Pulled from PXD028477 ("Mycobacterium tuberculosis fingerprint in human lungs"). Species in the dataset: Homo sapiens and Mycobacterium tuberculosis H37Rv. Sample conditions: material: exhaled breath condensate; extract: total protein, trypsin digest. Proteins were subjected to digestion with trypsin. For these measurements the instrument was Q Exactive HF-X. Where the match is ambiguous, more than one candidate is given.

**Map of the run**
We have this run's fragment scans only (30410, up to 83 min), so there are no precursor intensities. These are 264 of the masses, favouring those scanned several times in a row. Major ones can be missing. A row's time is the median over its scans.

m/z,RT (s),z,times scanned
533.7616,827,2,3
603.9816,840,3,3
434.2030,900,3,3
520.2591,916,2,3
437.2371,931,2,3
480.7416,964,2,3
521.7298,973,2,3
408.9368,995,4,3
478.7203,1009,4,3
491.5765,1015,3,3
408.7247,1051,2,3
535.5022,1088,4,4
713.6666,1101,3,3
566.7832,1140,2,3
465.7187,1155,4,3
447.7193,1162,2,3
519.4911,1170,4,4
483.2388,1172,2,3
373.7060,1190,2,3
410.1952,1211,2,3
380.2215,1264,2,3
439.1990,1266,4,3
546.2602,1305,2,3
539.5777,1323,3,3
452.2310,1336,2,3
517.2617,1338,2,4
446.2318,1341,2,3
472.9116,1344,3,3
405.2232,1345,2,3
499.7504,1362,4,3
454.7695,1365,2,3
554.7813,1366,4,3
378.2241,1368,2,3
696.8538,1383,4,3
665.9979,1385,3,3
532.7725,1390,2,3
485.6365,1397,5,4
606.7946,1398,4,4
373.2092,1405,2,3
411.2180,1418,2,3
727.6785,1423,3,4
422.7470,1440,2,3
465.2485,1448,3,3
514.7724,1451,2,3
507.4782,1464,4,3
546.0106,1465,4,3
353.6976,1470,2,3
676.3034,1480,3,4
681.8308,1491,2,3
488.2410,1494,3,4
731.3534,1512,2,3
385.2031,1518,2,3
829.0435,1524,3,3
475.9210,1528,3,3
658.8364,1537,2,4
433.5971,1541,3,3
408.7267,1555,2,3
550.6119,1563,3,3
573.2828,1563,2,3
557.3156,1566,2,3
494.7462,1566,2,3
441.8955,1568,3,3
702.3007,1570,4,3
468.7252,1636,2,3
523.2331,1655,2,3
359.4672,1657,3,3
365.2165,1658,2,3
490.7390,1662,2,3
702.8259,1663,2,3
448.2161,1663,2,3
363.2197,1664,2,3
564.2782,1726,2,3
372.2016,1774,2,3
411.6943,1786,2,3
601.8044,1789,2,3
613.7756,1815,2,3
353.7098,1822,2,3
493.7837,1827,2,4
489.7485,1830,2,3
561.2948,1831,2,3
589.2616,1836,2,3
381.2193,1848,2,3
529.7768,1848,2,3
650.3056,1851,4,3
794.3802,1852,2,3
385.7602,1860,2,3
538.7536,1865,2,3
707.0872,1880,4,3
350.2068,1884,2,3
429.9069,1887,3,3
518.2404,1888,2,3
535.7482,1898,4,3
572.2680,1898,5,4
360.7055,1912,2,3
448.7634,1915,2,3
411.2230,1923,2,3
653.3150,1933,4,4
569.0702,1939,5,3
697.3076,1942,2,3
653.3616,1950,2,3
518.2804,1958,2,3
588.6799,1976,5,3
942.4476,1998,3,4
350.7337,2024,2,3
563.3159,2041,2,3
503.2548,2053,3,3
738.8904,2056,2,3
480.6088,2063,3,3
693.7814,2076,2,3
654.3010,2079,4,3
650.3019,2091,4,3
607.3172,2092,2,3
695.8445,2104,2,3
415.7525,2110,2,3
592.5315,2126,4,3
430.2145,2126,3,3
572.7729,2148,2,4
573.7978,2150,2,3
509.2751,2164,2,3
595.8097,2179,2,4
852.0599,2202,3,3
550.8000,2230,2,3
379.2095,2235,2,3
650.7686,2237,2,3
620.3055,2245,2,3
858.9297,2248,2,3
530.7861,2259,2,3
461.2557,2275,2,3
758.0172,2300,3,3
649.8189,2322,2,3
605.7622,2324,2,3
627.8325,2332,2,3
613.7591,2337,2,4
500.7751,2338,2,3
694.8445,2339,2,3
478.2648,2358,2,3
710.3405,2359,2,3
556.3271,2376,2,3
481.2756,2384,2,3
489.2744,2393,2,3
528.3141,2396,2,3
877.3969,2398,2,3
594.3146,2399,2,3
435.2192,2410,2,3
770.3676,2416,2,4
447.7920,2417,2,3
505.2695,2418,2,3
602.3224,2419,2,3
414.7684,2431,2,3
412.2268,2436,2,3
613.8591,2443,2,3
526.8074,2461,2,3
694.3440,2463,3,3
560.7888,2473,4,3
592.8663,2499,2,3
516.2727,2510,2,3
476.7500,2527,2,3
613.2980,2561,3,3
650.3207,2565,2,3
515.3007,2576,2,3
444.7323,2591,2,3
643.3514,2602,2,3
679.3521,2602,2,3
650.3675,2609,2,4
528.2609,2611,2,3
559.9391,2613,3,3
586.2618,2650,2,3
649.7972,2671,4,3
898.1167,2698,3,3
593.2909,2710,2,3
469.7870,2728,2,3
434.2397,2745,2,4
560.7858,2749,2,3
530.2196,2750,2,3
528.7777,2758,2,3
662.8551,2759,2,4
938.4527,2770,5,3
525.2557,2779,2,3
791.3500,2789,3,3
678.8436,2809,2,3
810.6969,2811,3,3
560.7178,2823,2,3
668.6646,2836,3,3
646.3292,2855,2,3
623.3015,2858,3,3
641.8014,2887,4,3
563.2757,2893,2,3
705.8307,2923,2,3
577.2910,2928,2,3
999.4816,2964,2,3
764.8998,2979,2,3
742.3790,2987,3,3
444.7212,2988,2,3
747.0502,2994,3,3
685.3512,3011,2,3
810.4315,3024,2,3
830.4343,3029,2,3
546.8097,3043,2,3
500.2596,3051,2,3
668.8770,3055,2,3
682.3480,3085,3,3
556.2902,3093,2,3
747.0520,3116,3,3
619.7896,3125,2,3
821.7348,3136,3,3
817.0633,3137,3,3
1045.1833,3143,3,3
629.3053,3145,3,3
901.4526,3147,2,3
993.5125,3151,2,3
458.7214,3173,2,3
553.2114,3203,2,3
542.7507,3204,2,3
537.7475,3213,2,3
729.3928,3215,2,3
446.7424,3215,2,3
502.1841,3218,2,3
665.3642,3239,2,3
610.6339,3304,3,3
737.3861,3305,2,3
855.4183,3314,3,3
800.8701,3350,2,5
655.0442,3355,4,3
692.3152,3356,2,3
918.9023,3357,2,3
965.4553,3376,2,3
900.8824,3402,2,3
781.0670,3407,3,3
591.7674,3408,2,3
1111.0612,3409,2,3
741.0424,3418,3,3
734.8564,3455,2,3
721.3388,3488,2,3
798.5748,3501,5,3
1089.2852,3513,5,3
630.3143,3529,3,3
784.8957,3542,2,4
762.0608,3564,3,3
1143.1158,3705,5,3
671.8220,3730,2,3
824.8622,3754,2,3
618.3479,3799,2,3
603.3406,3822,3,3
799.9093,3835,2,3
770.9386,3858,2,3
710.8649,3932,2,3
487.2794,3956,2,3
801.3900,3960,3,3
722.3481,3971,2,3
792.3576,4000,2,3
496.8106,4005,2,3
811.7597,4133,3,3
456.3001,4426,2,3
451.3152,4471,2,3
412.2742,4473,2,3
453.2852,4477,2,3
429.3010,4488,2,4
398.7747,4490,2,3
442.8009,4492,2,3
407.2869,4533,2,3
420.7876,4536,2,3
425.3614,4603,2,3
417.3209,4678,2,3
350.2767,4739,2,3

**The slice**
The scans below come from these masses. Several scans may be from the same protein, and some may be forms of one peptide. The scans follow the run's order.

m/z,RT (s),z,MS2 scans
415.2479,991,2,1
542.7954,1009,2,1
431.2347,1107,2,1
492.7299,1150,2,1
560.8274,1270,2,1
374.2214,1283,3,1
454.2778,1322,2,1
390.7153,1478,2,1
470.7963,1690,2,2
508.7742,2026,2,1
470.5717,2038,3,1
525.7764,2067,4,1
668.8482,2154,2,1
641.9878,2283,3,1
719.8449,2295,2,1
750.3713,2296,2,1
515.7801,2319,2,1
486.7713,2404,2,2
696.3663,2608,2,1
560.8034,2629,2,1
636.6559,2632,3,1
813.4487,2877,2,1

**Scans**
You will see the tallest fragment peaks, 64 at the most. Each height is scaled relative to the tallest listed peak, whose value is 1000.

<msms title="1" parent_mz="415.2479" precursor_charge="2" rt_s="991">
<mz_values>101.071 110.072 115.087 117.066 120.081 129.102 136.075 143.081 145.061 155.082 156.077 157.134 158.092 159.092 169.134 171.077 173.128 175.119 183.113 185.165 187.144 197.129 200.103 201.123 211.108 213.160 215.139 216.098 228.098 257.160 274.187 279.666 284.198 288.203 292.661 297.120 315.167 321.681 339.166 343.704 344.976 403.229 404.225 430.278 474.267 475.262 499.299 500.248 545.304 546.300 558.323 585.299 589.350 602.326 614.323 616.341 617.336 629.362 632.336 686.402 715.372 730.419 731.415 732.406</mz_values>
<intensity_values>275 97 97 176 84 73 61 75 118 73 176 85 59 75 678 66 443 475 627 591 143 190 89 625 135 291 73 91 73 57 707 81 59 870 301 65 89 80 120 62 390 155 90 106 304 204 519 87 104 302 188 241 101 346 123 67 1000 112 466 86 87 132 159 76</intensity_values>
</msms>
Proposed peptides:
#1 VLAAATGAR - high, 99%
Source protein: 2-succinyl-5-enolpyruvyl-6-hydroxy-3-cyclohexene-1-carboxylate synthase (menD, P9WK11)
Matched peaks: 175.119: y1, 404.225: y4, 475.262: y5, 546.300: y6, 617.336: y7, 730.419: y8, 213.160: b2, 284.198: b3, 158.092: y1-17, 185.165: a2, 315.167: internal AAAT

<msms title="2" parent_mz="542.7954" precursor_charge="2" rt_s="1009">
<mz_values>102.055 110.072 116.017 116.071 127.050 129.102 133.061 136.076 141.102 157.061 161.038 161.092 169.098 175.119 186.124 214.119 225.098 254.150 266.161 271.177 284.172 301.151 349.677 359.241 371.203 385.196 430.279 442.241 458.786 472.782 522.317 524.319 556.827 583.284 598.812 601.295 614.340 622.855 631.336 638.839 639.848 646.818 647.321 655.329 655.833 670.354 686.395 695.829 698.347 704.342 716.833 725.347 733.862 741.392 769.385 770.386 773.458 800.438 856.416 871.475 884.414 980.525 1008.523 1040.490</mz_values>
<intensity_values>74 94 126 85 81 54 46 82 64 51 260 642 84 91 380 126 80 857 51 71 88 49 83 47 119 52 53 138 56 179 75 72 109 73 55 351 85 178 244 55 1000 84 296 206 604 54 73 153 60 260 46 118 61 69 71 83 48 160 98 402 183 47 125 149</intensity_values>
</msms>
Proposed peptides:
#1 NVANQQAALR - fairly high, 90%
Source protein: Demethylmenaquinone methyltransferase (menG, P9WFR3)
Matched peaks: 175.119: y1, 359.241: y3, 430.279: y4, 686.395: y6, 800.438: y7, 871.475: y8, 214.119: b2, 271.177: y2-17, 186.124: a2

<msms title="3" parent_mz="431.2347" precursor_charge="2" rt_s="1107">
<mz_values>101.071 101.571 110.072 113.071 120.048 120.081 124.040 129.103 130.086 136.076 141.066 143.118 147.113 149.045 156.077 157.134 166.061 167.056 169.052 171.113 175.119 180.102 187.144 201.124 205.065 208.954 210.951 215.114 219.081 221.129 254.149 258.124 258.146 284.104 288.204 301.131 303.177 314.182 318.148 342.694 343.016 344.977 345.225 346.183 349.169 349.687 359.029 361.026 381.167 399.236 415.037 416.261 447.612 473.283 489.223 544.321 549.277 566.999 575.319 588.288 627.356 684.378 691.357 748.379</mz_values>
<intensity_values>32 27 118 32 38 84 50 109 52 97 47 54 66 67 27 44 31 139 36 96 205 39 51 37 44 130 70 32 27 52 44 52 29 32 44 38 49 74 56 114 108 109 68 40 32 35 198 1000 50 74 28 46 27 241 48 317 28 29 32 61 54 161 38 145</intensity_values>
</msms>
Proposed peptides:
#1 LGM(ox)AGAGLR - high, 99%
Source protein: Probable glutamine synthetase GlnA4 (Glutamine synthase) (GS-II) (glnA4, I6X5K1)
Matched peaks: 175.119: y1, 288.204: y2, 345.225: y3, 416.261: y4, 473.283: y5, 544.321: y6, 691.357: y7, 346.183: y7^2, 748.379: y8, 171.113: b2, 318.148: b3, 399.236: y4-17, 627.356: y7-64, 314.182: y7-64^2, 684.378: y8-64, 254.149: b3-64, 143.118: a2

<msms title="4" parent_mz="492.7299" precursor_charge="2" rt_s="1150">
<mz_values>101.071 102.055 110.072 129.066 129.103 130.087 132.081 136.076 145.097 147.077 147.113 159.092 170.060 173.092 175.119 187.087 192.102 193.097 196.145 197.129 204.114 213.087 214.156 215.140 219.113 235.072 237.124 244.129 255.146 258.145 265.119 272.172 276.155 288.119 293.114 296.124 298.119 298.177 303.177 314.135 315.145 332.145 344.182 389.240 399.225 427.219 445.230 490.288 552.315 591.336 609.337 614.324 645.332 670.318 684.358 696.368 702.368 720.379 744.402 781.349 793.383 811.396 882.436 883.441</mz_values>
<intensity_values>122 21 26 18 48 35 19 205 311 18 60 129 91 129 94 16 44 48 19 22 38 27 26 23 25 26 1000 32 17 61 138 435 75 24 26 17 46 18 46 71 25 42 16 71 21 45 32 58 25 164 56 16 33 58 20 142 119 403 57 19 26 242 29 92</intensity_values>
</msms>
Proposed peptides:
#1 WQGEPDPR - fairly high, 90%
Source protein: Putative citrate synthase 2 (citA, P9WPD3)
Matched peaks: 175.119: y1, 272.172: y2, 670.318: y6, 315.145: b2, 255.146: y2-17, 781.349: y7-17, 298.119: b2-17, 101.071: immonium Q, 102.055: immonium E, 159.092: immonium W
Probably co-isolated: TYETTLEK/2 at m/z 492.75, with 147.113: y1, 265.119: b2, 276.155: y2, 389.240: y3, 490.288: y4, 591.336: y5, 720.379: y6, 883.441: y7

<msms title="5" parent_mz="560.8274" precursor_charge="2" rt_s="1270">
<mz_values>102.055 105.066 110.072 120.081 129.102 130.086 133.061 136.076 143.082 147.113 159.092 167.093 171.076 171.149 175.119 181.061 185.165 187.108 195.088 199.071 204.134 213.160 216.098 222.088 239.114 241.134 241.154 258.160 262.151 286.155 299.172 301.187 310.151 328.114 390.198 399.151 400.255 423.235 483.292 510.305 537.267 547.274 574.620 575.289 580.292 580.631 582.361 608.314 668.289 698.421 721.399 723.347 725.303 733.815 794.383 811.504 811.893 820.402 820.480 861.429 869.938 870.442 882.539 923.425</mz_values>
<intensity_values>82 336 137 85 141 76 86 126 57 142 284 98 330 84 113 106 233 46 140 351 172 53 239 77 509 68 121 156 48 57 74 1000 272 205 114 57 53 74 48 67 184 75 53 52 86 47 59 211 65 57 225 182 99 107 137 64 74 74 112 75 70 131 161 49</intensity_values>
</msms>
Proposed peptides:
#1 THAIGQIVPGK - high, 99%
Source protein: Small ribosomal subunit protein bS1 (rpsA, P9WH43)
Matched peaks: 147.113: y1, 204.134: y2, 301.187: y3, 400.255: y4, 698.421: y7, 811.504: y8, 882.539: y9, 510.305: y10^2, 239.114: b2, 310.151: b3, 423.235: b4, 608.314: b6, 721.399: b7, 129.102: y1-18, 130.086: y1-17, 187.108: y2-17, 299.172: internal IGQ, 110.072: immonium H

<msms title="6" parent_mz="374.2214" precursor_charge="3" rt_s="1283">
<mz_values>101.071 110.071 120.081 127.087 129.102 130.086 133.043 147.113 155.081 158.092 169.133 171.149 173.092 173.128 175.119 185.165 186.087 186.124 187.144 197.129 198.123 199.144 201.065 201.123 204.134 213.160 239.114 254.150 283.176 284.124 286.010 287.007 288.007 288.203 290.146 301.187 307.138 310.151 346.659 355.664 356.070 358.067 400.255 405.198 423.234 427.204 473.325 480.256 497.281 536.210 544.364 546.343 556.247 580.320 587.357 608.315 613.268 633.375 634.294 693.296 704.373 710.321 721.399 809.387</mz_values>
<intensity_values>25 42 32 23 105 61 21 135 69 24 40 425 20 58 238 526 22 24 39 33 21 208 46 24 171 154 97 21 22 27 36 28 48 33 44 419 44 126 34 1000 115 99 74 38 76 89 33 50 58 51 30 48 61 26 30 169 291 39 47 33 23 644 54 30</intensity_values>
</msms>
Same neutral mass as scan 5, at another charge and at about the same time. Shared peaks include scan 5's b3, b4, b6, b7, y1, y2, y3 and y4.
Proposed peptides:
#1 THAIGQIVPGK - high, 99%
Source protein: Small ribosomal subunit protein bS1 (rpsA, P9WH43)
Matched peaks: 147.113: y1, 204.134: y2, 301.187: y3, 400.255: y4, 239.114: b2, 310.151: b3, 423.234: b4, 480.256: b5, 608.315: b6, 721.399: b7, 129.102: y1-18, 130.086: y1-17, 186.124: y2-18, 283.176: y3-18, 704.373: b7-17, 580.320: a6, 254.150: internal VPG, 101.071: immonium Q, 110.071: immonium H
Probably co-isolated: LVVVPGEHDR/3 at m/z 374.21, with 175.119: y1, 213.160: b2, 290.146: y2, 427.204: y3, 556.247: y4, 613.268: y5, 710.321: y6, 809.387: y7

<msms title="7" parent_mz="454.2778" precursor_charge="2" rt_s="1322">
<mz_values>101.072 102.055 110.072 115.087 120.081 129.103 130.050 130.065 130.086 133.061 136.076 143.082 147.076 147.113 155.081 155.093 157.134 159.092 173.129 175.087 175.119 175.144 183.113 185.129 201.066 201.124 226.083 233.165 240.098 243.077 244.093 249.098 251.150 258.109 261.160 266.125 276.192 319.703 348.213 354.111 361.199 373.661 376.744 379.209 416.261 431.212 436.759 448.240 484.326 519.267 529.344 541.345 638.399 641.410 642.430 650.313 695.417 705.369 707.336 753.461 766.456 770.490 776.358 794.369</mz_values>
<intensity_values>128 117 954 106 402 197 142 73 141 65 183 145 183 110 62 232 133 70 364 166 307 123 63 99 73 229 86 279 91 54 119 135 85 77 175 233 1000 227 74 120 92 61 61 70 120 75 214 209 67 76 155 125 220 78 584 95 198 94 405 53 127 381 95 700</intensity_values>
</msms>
Proposed peptides:
#1 HQLIGIAR - fairly high, 90%
Source protein: Probable transcriptional regulatory protein (Probably TetR-family) (Rv1019, P96381)
Matched peaks: 175.119: y1, 416.261: y4, 529.344: y5, 642.430: y6, 770.490: y7, 266.125: b2, 379.209: b3, 753.461: y7-17, 249.098: b2-17, 361.199: b3-18, 101.072: immonium Q, 110.072: immonium H
Probably co-isolated: AAAGPGPLVR/2 at m/z 454.77, with 143.082: b2, 484.326: y4, 541.345: y5, 638.399: y6, 695.417: y7, 766.456: y8

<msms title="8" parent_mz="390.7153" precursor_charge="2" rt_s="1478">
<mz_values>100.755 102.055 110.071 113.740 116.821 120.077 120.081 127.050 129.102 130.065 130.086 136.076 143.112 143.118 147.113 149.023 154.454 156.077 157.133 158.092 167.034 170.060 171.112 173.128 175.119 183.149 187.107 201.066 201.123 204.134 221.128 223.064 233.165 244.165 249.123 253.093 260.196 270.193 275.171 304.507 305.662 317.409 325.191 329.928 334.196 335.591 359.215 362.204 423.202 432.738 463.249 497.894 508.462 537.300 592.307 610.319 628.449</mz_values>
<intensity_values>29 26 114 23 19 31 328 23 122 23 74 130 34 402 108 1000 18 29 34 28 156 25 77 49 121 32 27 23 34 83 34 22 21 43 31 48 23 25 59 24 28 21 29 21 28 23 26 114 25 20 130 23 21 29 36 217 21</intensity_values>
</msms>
Proposed peptides:
#1 GLFTSAGK - high, 98%
Source protein: peptidoglycan glycosyltransferase (rodA, A0A0U0R5L8)
Matched peaks: 147.113: y1, 204.134: y2, 275.171: y3, 362.204: y4, 463.249: y5, 610.319: y6, 305.662: y6^2, 171.112: b2, 129.102: y1-18, 130.086: y1-17, 187.107: y2-17, 592.307: y6-18, 143.118: a2, 120.081: immonium F

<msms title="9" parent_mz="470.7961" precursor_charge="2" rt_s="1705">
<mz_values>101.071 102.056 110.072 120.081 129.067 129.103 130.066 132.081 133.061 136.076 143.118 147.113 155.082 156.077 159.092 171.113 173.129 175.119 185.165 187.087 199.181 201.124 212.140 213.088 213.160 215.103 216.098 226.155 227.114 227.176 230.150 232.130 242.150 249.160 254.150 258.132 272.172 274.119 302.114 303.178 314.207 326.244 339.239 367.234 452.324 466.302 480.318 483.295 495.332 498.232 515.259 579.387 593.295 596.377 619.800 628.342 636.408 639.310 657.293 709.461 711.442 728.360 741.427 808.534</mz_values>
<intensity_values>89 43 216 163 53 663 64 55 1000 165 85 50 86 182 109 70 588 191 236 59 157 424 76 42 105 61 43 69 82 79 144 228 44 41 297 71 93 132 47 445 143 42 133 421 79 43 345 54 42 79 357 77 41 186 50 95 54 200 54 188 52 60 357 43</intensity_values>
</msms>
Proposed peptides:
#1 TKPGVIIVN - high, 98%
Source protein: D-3-phosphoglycerate dehydrogenase (serA, P9WNX3)
Matched peaks: 133.061: y1, 232.130: y2, 711.442: y7, 230.150: b2, 483.295: b5, 242.150: b5^2, 596.377: b6, 709.461: b7, 808.534: b8, 215.103: y2-17, 212.140: b2-18, 254.150: internal PGV, 326.244: internal VII, 367.234: internal PGVI, 480.318: internal PGVII, 579.387: internal PGVIIV

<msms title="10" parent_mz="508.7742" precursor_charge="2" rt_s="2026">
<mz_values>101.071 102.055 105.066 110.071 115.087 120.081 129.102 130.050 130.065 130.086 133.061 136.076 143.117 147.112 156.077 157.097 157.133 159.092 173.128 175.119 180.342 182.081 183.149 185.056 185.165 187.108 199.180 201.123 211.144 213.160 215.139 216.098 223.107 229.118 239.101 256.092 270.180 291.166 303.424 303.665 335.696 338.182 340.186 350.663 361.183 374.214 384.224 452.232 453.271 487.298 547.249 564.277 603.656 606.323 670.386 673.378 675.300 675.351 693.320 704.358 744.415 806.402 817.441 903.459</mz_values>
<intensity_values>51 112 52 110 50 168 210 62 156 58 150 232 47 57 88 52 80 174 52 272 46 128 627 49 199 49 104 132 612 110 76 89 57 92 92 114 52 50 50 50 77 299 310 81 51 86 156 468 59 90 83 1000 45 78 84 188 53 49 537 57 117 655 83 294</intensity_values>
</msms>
Proposed peptides:
#1 LPLEPEYR - high, 99%
Source protein: Putative amidase AmiC (amiC, P9WQ95)
Matched peaks: 175.119: y1, 338.182: y2, 564.277: y4, 693.320: y5, 806.402: y6, 903.459: y7, 452.232: y7^2, 211.144: b2, 453.271: b4, 547.249: y4-17, 183.149: a2, 340.186: internal PLE, 102.055: immonium E, 136.076: immonium Y
Probably co-isolated: DSAAWLAQR/2 at m/z 509.26, with 374.214: y3, 487.298: y4, 673.378: y5, 744.415: y6

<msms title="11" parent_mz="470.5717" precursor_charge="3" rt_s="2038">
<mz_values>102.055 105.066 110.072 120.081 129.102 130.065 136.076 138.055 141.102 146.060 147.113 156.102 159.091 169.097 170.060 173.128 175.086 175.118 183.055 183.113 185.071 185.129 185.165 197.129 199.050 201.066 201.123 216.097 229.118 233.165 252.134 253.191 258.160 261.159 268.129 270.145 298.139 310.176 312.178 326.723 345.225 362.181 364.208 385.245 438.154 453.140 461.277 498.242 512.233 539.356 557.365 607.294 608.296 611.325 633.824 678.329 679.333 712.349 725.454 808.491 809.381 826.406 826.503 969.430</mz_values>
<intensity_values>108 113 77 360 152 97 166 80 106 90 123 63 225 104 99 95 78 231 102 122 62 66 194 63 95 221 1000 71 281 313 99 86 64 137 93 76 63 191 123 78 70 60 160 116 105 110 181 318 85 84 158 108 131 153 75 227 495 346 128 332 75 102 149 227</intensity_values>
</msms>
Proposed peptides:
#1 LDLVDNEIGEHR - high, 99%
Source protein: peptidoglycan glycosyltransferase (rodA, A0A0U0R5L8)
Matched peaks: 175.118: y1, 312.178: y2, 498.242: y4, 611.325: y5, 969.430: y8, 229.118: b2, 201.123: a2, 102.055: immonium E, 110.072: immonium H

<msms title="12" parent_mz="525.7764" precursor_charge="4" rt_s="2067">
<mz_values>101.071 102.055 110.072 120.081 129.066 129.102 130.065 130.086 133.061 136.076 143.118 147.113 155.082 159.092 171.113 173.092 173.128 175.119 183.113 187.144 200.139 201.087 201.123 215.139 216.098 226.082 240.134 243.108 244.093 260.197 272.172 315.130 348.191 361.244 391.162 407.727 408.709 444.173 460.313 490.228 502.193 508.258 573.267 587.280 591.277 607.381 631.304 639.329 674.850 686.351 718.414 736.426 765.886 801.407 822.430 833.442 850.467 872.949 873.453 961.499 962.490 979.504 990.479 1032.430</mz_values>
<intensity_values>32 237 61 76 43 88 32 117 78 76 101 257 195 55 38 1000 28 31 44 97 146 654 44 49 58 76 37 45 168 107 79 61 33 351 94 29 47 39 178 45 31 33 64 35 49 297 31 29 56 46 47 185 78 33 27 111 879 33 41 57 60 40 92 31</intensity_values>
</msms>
Proposed peptides:
#1 AGNITIVELHNHGLTEEPR - fairly high, 90%
Source protein: Probable conserved lipoprotein LppY (lppY, O53246)
Matched peaks: 175.119: y1, 272.172: y2, 631.304: y5, 801.407: y7, 765.886: y13^2, 822.430: y14^2, 872.949: y15^2, 129.066: b2, 243.108: b3, 226.082: b3-17, 101.071: a2, 102.055: immonium E, 110.072: immonium H, 873.453: y15^2 iso1

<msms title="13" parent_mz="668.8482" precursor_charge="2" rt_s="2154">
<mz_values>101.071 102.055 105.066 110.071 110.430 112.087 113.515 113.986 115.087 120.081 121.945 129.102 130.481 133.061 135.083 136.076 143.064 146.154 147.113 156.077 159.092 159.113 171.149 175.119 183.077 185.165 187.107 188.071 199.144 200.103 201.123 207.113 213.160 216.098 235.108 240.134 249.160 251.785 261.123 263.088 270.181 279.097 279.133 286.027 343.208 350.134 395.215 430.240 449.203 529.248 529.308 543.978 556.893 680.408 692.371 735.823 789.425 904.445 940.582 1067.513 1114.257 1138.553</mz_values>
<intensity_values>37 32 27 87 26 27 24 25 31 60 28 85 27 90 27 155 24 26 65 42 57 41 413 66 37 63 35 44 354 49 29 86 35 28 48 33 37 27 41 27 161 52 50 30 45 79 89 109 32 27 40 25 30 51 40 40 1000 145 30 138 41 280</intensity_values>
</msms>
Proposed peptides:
#1 VVAYDPYVSPAR - high, 99%
Source protein: D-3-phosphoglycerate dehydrogenase (serA, P9WNX3)
Matched peaks: 175.119: y1, 343.208: y3, 430.240: y4, 529.308: y5, 692.371: y6, 789.425: y7, 395.215: y7^2, 904.445: y8, 1067.513: y9, 1138.553: y10, 199.144: b2, 270.181: b3, 171.149: a2, 159.113: internal VS-28, 187.107: internal VS, 207.113: internal AY-28, 235.108: internal AY, 261.123: internal PY, 279.097: internal YD, 350.134: internal AYD, 449.203: internal VAYD, 112.087: immonium R-17, 136.076: immonium Y

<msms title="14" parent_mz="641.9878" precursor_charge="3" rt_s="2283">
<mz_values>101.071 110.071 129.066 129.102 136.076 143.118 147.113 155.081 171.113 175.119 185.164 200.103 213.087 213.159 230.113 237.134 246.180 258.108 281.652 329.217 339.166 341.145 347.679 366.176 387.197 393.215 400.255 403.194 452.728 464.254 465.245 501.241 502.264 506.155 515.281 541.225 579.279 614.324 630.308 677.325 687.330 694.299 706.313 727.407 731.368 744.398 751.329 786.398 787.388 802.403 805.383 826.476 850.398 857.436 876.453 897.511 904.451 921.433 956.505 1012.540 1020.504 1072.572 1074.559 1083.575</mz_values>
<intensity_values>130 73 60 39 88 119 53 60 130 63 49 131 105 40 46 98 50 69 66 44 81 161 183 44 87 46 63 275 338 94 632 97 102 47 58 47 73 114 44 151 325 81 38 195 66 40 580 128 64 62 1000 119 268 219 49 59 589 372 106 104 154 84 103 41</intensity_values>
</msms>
Proposed peptides:
#1 HVEVPDQVVAVGDDAM(ox)VK - high, 99%
Source protein: Small ribosomal subunit protein bS1 (rpsA, P9WH43)
Matched peaks: 147.113: y1, 246.180: y2, 393.215: y3, 464.254: y4, 579.279: y5, 694.299: y6, 751.329: y7, 850.398: y8, 921.433: y9, 1020.504: y10, 237.134: b2, 366.176: b3, 465.245: b4, 281.652: b5^2, 677.325: b6, 339.166: b6^2, 805.383: b7, 403.194: b7^2, 904.451: b8, 452.728: b8^2, 502.264: b9^2, 1074.559: b10, 129.102: y1-18, 329.217: y3-64, 400.255: y4-64, 515.281: y5-64, 630.308: y6-64, 687.330: y7-64, 786.398: y8-64, 857.436: y9-64, 956.505: y10-64, 876.453: a8, 143.118: internal VA-28, 171.113: internal VA, 213.087: internal PD, 341.145: internal PDQ, 101.071: immonium Q, 110.071: immonium H
Probably co-isolated: GAAADAVLLNPDR/2 at m/z 641.84, with 129.066: b2, 175.119: y1, 200.103: b3, 387.197: y3, 501.241: y4, 614.324: y5, 727.407: y6, 826.476: y7, 897.511: y8, 1012.540: y9, 1083.575: y10

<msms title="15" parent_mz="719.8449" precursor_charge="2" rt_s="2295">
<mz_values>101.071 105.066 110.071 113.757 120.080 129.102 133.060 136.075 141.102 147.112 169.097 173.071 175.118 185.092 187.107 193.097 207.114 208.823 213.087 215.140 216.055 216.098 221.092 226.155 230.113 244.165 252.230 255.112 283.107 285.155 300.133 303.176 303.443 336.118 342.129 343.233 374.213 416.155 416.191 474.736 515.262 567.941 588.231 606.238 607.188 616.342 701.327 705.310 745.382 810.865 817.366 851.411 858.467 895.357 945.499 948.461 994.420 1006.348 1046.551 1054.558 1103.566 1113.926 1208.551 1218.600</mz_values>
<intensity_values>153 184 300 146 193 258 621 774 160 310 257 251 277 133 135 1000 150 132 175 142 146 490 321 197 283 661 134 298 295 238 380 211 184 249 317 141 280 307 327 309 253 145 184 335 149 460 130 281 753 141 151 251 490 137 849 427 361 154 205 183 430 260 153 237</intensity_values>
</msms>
Proposed peptides:
#1 GYDGTSIEEIAQR - high, 99%
Source protein: Probable transcriptional regulatory protein (Probably TetR-family) (Rv1019, P96381)
Matched peaks: 175.118: y1, 303.176: y2, 374.213: y3, 616.342: y5, 745.382: y6, 858.467: y7, 945.499: y8, 1046.551: y9, 1103.566: y10, 1218.600: y11, 221.092: b2, 336.118: b3, 515.262: y9-17^2, 193.097: a2, 101.071: immonium Q, 136.075: immonium Y

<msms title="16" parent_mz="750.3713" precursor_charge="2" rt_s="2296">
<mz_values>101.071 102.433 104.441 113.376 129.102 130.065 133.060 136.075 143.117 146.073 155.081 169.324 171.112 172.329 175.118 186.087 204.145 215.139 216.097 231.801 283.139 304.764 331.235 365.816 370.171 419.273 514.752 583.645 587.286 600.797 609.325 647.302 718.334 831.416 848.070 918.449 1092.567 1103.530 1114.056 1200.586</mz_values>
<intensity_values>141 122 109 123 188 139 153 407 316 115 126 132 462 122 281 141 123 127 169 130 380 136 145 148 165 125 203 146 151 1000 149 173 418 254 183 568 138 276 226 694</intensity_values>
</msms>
Proposed peptides:
#1 VAEPGQSLADDIER - high, 99%
Source protein: o-succinylbenzoate synthase (menC, P9WJP3)
Matched peaks: 175.118: y1, 647.302: y5, 718.334: y6, 831.416: y7, 918.449: y8, 1103.530: y10, 1200.586: y11, 600.797: y11^2, 171.112: b2, 514.752: y9-18^2, 143.117: a2, 155.081: internal PG, 186.087: internal GQ, 216.097: internal QS, 283.139: internal PGQ, 370.171: internal PGQS, 101.071: immonium Q

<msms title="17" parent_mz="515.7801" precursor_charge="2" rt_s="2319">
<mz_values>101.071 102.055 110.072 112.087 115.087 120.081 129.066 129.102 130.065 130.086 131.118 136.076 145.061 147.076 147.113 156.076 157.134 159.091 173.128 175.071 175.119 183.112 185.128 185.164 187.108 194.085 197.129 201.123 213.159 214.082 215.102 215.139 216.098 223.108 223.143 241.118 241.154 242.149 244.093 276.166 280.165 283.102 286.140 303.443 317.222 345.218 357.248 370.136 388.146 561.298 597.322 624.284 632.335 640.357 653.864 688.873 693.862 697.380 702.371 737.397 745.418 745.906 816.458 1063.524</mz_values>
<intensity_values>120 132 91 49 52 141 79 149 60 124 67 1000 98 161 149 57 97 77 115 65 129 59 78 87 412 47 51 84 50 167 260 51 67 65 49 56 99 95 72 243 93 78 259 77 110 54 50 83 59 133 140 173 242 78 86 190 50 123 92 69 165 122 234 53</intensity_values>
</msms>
Proposed peptides:
#1 DVALAGLDTR - high, 99%
Source protein: 2-succinyl-5-enolpyruvyl-6-hydroxy-3-cyclohexene-1-carboxylate synthase (menD, P9WK11)
Matched peaks: 175.119: y1, 276.166: y2, 561.298: y5, 632.335: y6, 745.418: y7, 816.458: y8, 215.102: b2, 286.140: b3, 187.108: a2, 242.149: internal LAG, 112.087: immonium R-17

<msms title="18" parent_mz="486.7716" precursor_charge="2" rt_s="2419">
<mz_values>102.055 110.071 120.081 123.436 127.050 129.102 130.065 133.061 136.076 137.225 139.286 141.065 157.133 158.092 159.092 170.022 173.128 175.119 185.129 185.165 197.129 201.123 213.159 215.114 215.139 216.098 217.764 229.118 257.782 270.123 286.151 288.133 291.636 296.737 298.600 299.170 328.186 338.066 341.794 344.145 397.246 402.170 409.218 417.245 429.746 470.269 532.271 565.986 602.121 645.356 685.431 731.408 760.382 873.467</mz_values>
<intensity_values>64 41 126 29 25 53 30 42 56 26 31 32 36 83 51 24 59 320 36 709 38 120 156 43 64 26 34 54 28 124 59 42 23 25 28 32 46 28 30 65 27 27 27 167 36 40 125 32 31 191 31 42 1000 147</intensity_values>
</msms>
Proposed peptides:
#1 VIDIDLER - fairly high, 95%
Source protein: Small ribosomal subunit protein bS1 (rpsA, P9WH43)
Matched peaks: 175.119: y1, 417.245: y3, 532.271: y4, 645.356: y5, 760.382: y6, 873.467: y7, 213.159: b2, 328.186: b3, 158.092: y1-17, 286.151: y2-18, 185.165: a2, 201.123: internal ID-28, 229.118: internal ID, 344.145: internal DID, 102.055: immonium E

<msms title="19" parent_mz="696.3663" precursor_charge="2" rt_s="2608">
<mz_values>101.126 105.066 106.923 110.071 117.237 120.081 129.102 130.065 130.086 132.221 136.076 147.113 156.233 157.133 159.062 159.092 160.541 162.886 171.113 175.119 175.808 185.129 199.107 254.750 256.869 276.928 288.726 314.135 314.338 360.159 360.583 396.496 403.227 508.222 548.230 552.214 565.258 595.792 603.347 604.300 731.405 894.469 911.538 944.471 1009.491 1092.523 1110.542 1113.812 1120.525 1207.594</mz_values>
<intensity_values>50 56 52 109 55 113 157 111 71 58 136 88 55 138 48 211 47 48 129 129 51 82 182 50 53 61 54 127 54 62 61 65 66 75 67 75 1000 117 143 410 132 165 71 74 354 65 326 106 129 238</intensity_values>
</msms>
Proposed peptides:
#1 LAPTDYQTVLDR - fairly high, 90%
Source protein: Putative amidase AmiC (amiC, P9WQ95)
Matched peaks: 175.119: y1, 403.227: y3, 603.347: y5, 731.405: y6, 894.469: y7, 1009.491: y8, 1110.542: y9, 1207.594: y10, 604.300: y10^2, 185.129: b2, 1092.523: y9-18, 595.792: y10-17^2, 157.133: a2, 314.135: internal PTD, 136.076: immonium Y

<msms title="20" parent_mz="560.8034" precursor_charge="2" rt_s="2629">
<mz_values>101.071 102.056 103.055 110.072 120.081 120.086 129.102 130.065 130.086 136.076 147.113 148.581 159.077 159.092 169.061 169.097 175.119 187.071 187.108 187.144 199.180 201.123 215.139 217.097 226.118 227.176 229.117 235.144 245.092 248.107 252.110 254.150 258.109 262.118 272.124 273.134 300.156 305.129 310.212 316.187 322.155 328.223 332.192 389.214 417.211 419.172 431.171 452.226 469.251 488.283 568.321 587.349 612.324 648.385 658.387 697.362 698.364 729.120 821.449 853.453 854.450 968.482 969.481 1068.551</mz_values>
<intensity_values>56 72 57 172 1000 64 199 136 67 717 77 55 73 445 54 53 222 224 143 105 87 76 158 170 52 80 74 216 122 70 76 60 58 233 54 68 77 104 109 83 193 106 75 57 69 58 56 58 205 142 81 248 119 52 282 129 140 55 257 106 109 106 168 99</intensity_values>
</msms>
Proposed peptides:
#1 EGLYAVVVDR - high, 99%
Source protein: Probable transcriptional regulatory protein (Probably TetR-family) (Rv1019, P96381)
Matched peaks: 175.119: y1, 389.214: y3, 488.283: y4, 587.349: y5, 658.387: y6, 821.449: y7, 187.071: b2, 300.156: b3, 169.061: b2-18, 102.056: a1, 159.077: a2, 136.076: immonium Y
Probably co-isolated: FNWYVDGVEVHNAK/3 at m/z 559.94, with 147.113: y1, 262.118: b2, 332.192: y3, 469.251: y4, 568.321: y5, 697.362: y6, 853.453: y8, 968.482: y9

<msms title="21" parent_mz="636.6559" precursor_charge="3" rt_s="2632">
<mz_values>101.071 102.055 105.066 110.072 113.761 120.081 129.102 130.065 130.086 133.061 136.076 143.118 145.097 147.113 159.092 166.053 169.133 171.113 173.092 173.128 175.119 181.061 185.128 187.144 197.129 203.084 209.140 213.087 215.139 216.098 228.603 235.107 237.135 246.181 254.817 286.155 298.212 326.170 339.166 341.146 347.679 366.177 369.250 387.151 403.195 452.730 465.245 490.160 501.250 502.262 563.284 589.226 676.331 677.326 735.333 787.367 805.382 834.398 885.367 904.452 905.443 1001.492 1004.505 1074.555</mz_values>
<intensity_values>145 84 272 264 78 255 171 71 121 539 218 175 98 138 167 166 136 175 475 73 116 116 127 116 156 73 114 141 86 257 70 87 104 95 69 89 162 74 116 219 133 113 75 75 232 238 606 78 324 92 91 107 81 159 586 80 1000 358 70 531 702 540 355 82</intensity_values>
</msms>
Relative to scan 14, this peptide measures about 16.00 Da lighter. The peaks in common include that scan's b7, b7^2, b8, b8^2, b9^2, b10, y1 and y2. Shifted by that mass: that scan's y5 to 563.284, y7 to 735.333, y8 to 834.398, y9 to 905.443, y10 to 1004.505.
Proposed peptides:
#1 HVEVPDQVVAVGDDAMVK - high, 99%
Source protein: Small ribosomal subunit protein bS1 (rpsA, P9WH43)
Matched peaks: 147.113: y1, 246.181: y2, 563.284: y5, 735.333: y7, 834.398: y8, 905.443: y9, 1004.505: y10, 237.135: b2, 366.177: b3, 465.245: b4, 677.326: b6, 339.166: b6^2, 805.382: b7, 403.195: b7^2, 904.452: b8, 452.730: b8^2, 502.262: b9^2, 1074.555: b10, 129.102: y1-18, 130.086: y1-17, 787.367: b7-18, 209.140: a2, 143.118: internal VA-28, 169.133: internal VP-28, 171.113: internal VA, 197.129: internal VP, 203.084: internal AM, 213.087: internal PD, 326.170: internal EVP, 341.146: internal PDQ, 369.250: internal VVAV, 387.151: internal VGDD, 101.071: immonium Q, 102.055: immonium E, 110.072: immonium H

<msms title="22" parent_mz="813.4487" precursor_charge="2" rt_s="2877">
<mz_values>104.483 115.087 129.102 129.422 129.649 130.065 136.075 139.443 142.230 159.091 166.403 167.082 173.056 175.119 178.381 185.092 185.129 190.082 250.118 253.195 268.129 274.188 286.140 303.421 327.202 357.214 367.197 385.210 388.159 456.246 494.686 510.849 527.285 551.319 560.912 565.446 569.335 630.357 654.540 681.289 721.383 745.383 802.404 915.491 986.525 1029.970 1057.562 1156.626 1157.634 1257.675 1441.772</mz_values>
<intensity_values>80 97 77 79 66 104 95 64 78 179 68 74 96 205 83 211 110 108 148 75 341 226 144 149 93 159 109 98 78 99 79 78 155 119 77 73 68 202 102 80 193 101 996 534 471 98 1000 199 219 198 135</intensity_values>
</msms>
Proposed peptides:
#1 LAPSTVAALGDQVEVR - high, 99%
Source protein: D-3-phosphoglycerate dehydrogenase (serA, P9WNX3)
Matched peaks: 175.119: y1, 274.188: y2, 630.357: y5, 745.383: y6, 802.404: y7, 915.491: y8, 986.525: y9, 1057.562: y10, 1156.626: y11, 1257.675: y12, 1441.772: y14, 721.383: y14^2, 185.129: b2, 569.335: b6, 551.319: b6-18, 167.082: internal PS-18, 173.056: internal GD, 185.092: internal PS, 268.129: internal PST-18, 286.140: internal PST, 385.210: internal PSTV, 456.246: internal QVEV, 527.285: internal PSTVAA, 1157.634: y11 iso1

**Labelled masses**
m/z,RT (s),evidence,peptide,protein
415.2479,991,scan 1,VLAAATGAR,menD
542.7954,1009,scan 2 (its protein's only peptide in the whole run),NVANQQAALR,menG (rests on one peptide)
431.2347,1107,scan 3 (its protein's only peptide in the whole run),LGM(ox)AGAGLR,glnA4 (rests on one peptide)
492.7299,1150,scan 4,WQGEPDPR,citA
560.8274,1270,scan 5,THAIGQIVPGK,rpsA
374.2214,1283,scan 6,THAIGQIVPGK,rpsA
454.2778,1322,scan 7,HQLIGIAR,Probable transcriptional regulatory protein (Probably TetR-family) (P96381)
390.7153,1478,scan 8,GLFTSAGK,rodA
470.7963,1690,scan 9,TKPGVIIVN,serA
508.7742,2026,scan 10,LPLEPEYR,amiC
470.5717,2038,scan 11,LDLVDNEIGEHR,rodA
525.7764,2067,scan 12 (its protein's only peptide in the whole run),AGNITIVELHNHGLTEEPR,lppY (rests on one peptide)
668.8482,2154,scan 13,VVAYDPYVSPAR,serA
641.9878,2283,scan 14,HVEVPDQVVAVGDDAM(ox)VK,rpsA
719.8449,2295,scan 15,GYDGTSIEEIAQR,Probable transcriptional regulatory protein (Probably TetR-family) (P96381)
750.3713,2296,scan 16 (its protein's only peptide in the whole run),VAEPGQSLADDIER,menC (rests on one peptide)
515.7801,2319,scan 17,DVALAGLDTR,menD
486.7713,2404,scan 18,VIDIDLER,rpsA
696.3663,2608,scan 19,LAPTDYQTVLDR,amiC
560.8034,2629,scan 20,EGLYAVVVDR,Probable transcriptional regulatory protein (Probably TetR-family) (P96381)
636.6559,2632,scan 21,HVEVPDQVVAVGDDAMVK,rpsA
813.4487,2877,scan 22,LAPSTVAALGDQVEVR,serA

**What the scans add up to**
- Scans 1 and 17: 2 peptides of 2-succinyl-5-enolpyruvyl-6-hydroxy-3-cyclohexene-1-carboxylate synthase (menD, P9WK11). These scans cover residues 160-168 and 382-391 of its 554 residues.
- Scans 5, 6, 14, 18 and 21: 3 peptides of Small ribosomal subunit protein bS1 (rpsA, P9WH43). These scans cover residues 290-300 and 330-355 of its 481 residues.
- Scans 7, 15 and 20: 3 peptides of Probable transcriptional regulatory protein (Probably TetR-family) (Rv1019, P96381). These scans cover residues 8-15, 22-34 and 50-59 of its 197 residues.
- Scans 8 and 11: 2 peptides of peptidoglycan glycosyltransferase (rodA, A0A0U0R5L8). These scans cover residues 99-110 and 206-213 of its 682 residues.
- Scans 9, 13 and 22: 3 peptides of D-3-phosphoglycerate dehydrogenase (serA, P9WNX3). These scans cover residues 12-27, 167-178 and 221-229 of its 528 residues.
- Scans 10 and 19: 2 peptides of Putative amidase AmiC (amiC, P9WQ95). These scans cover residues 201-208 and 393-404 of its 473 residues.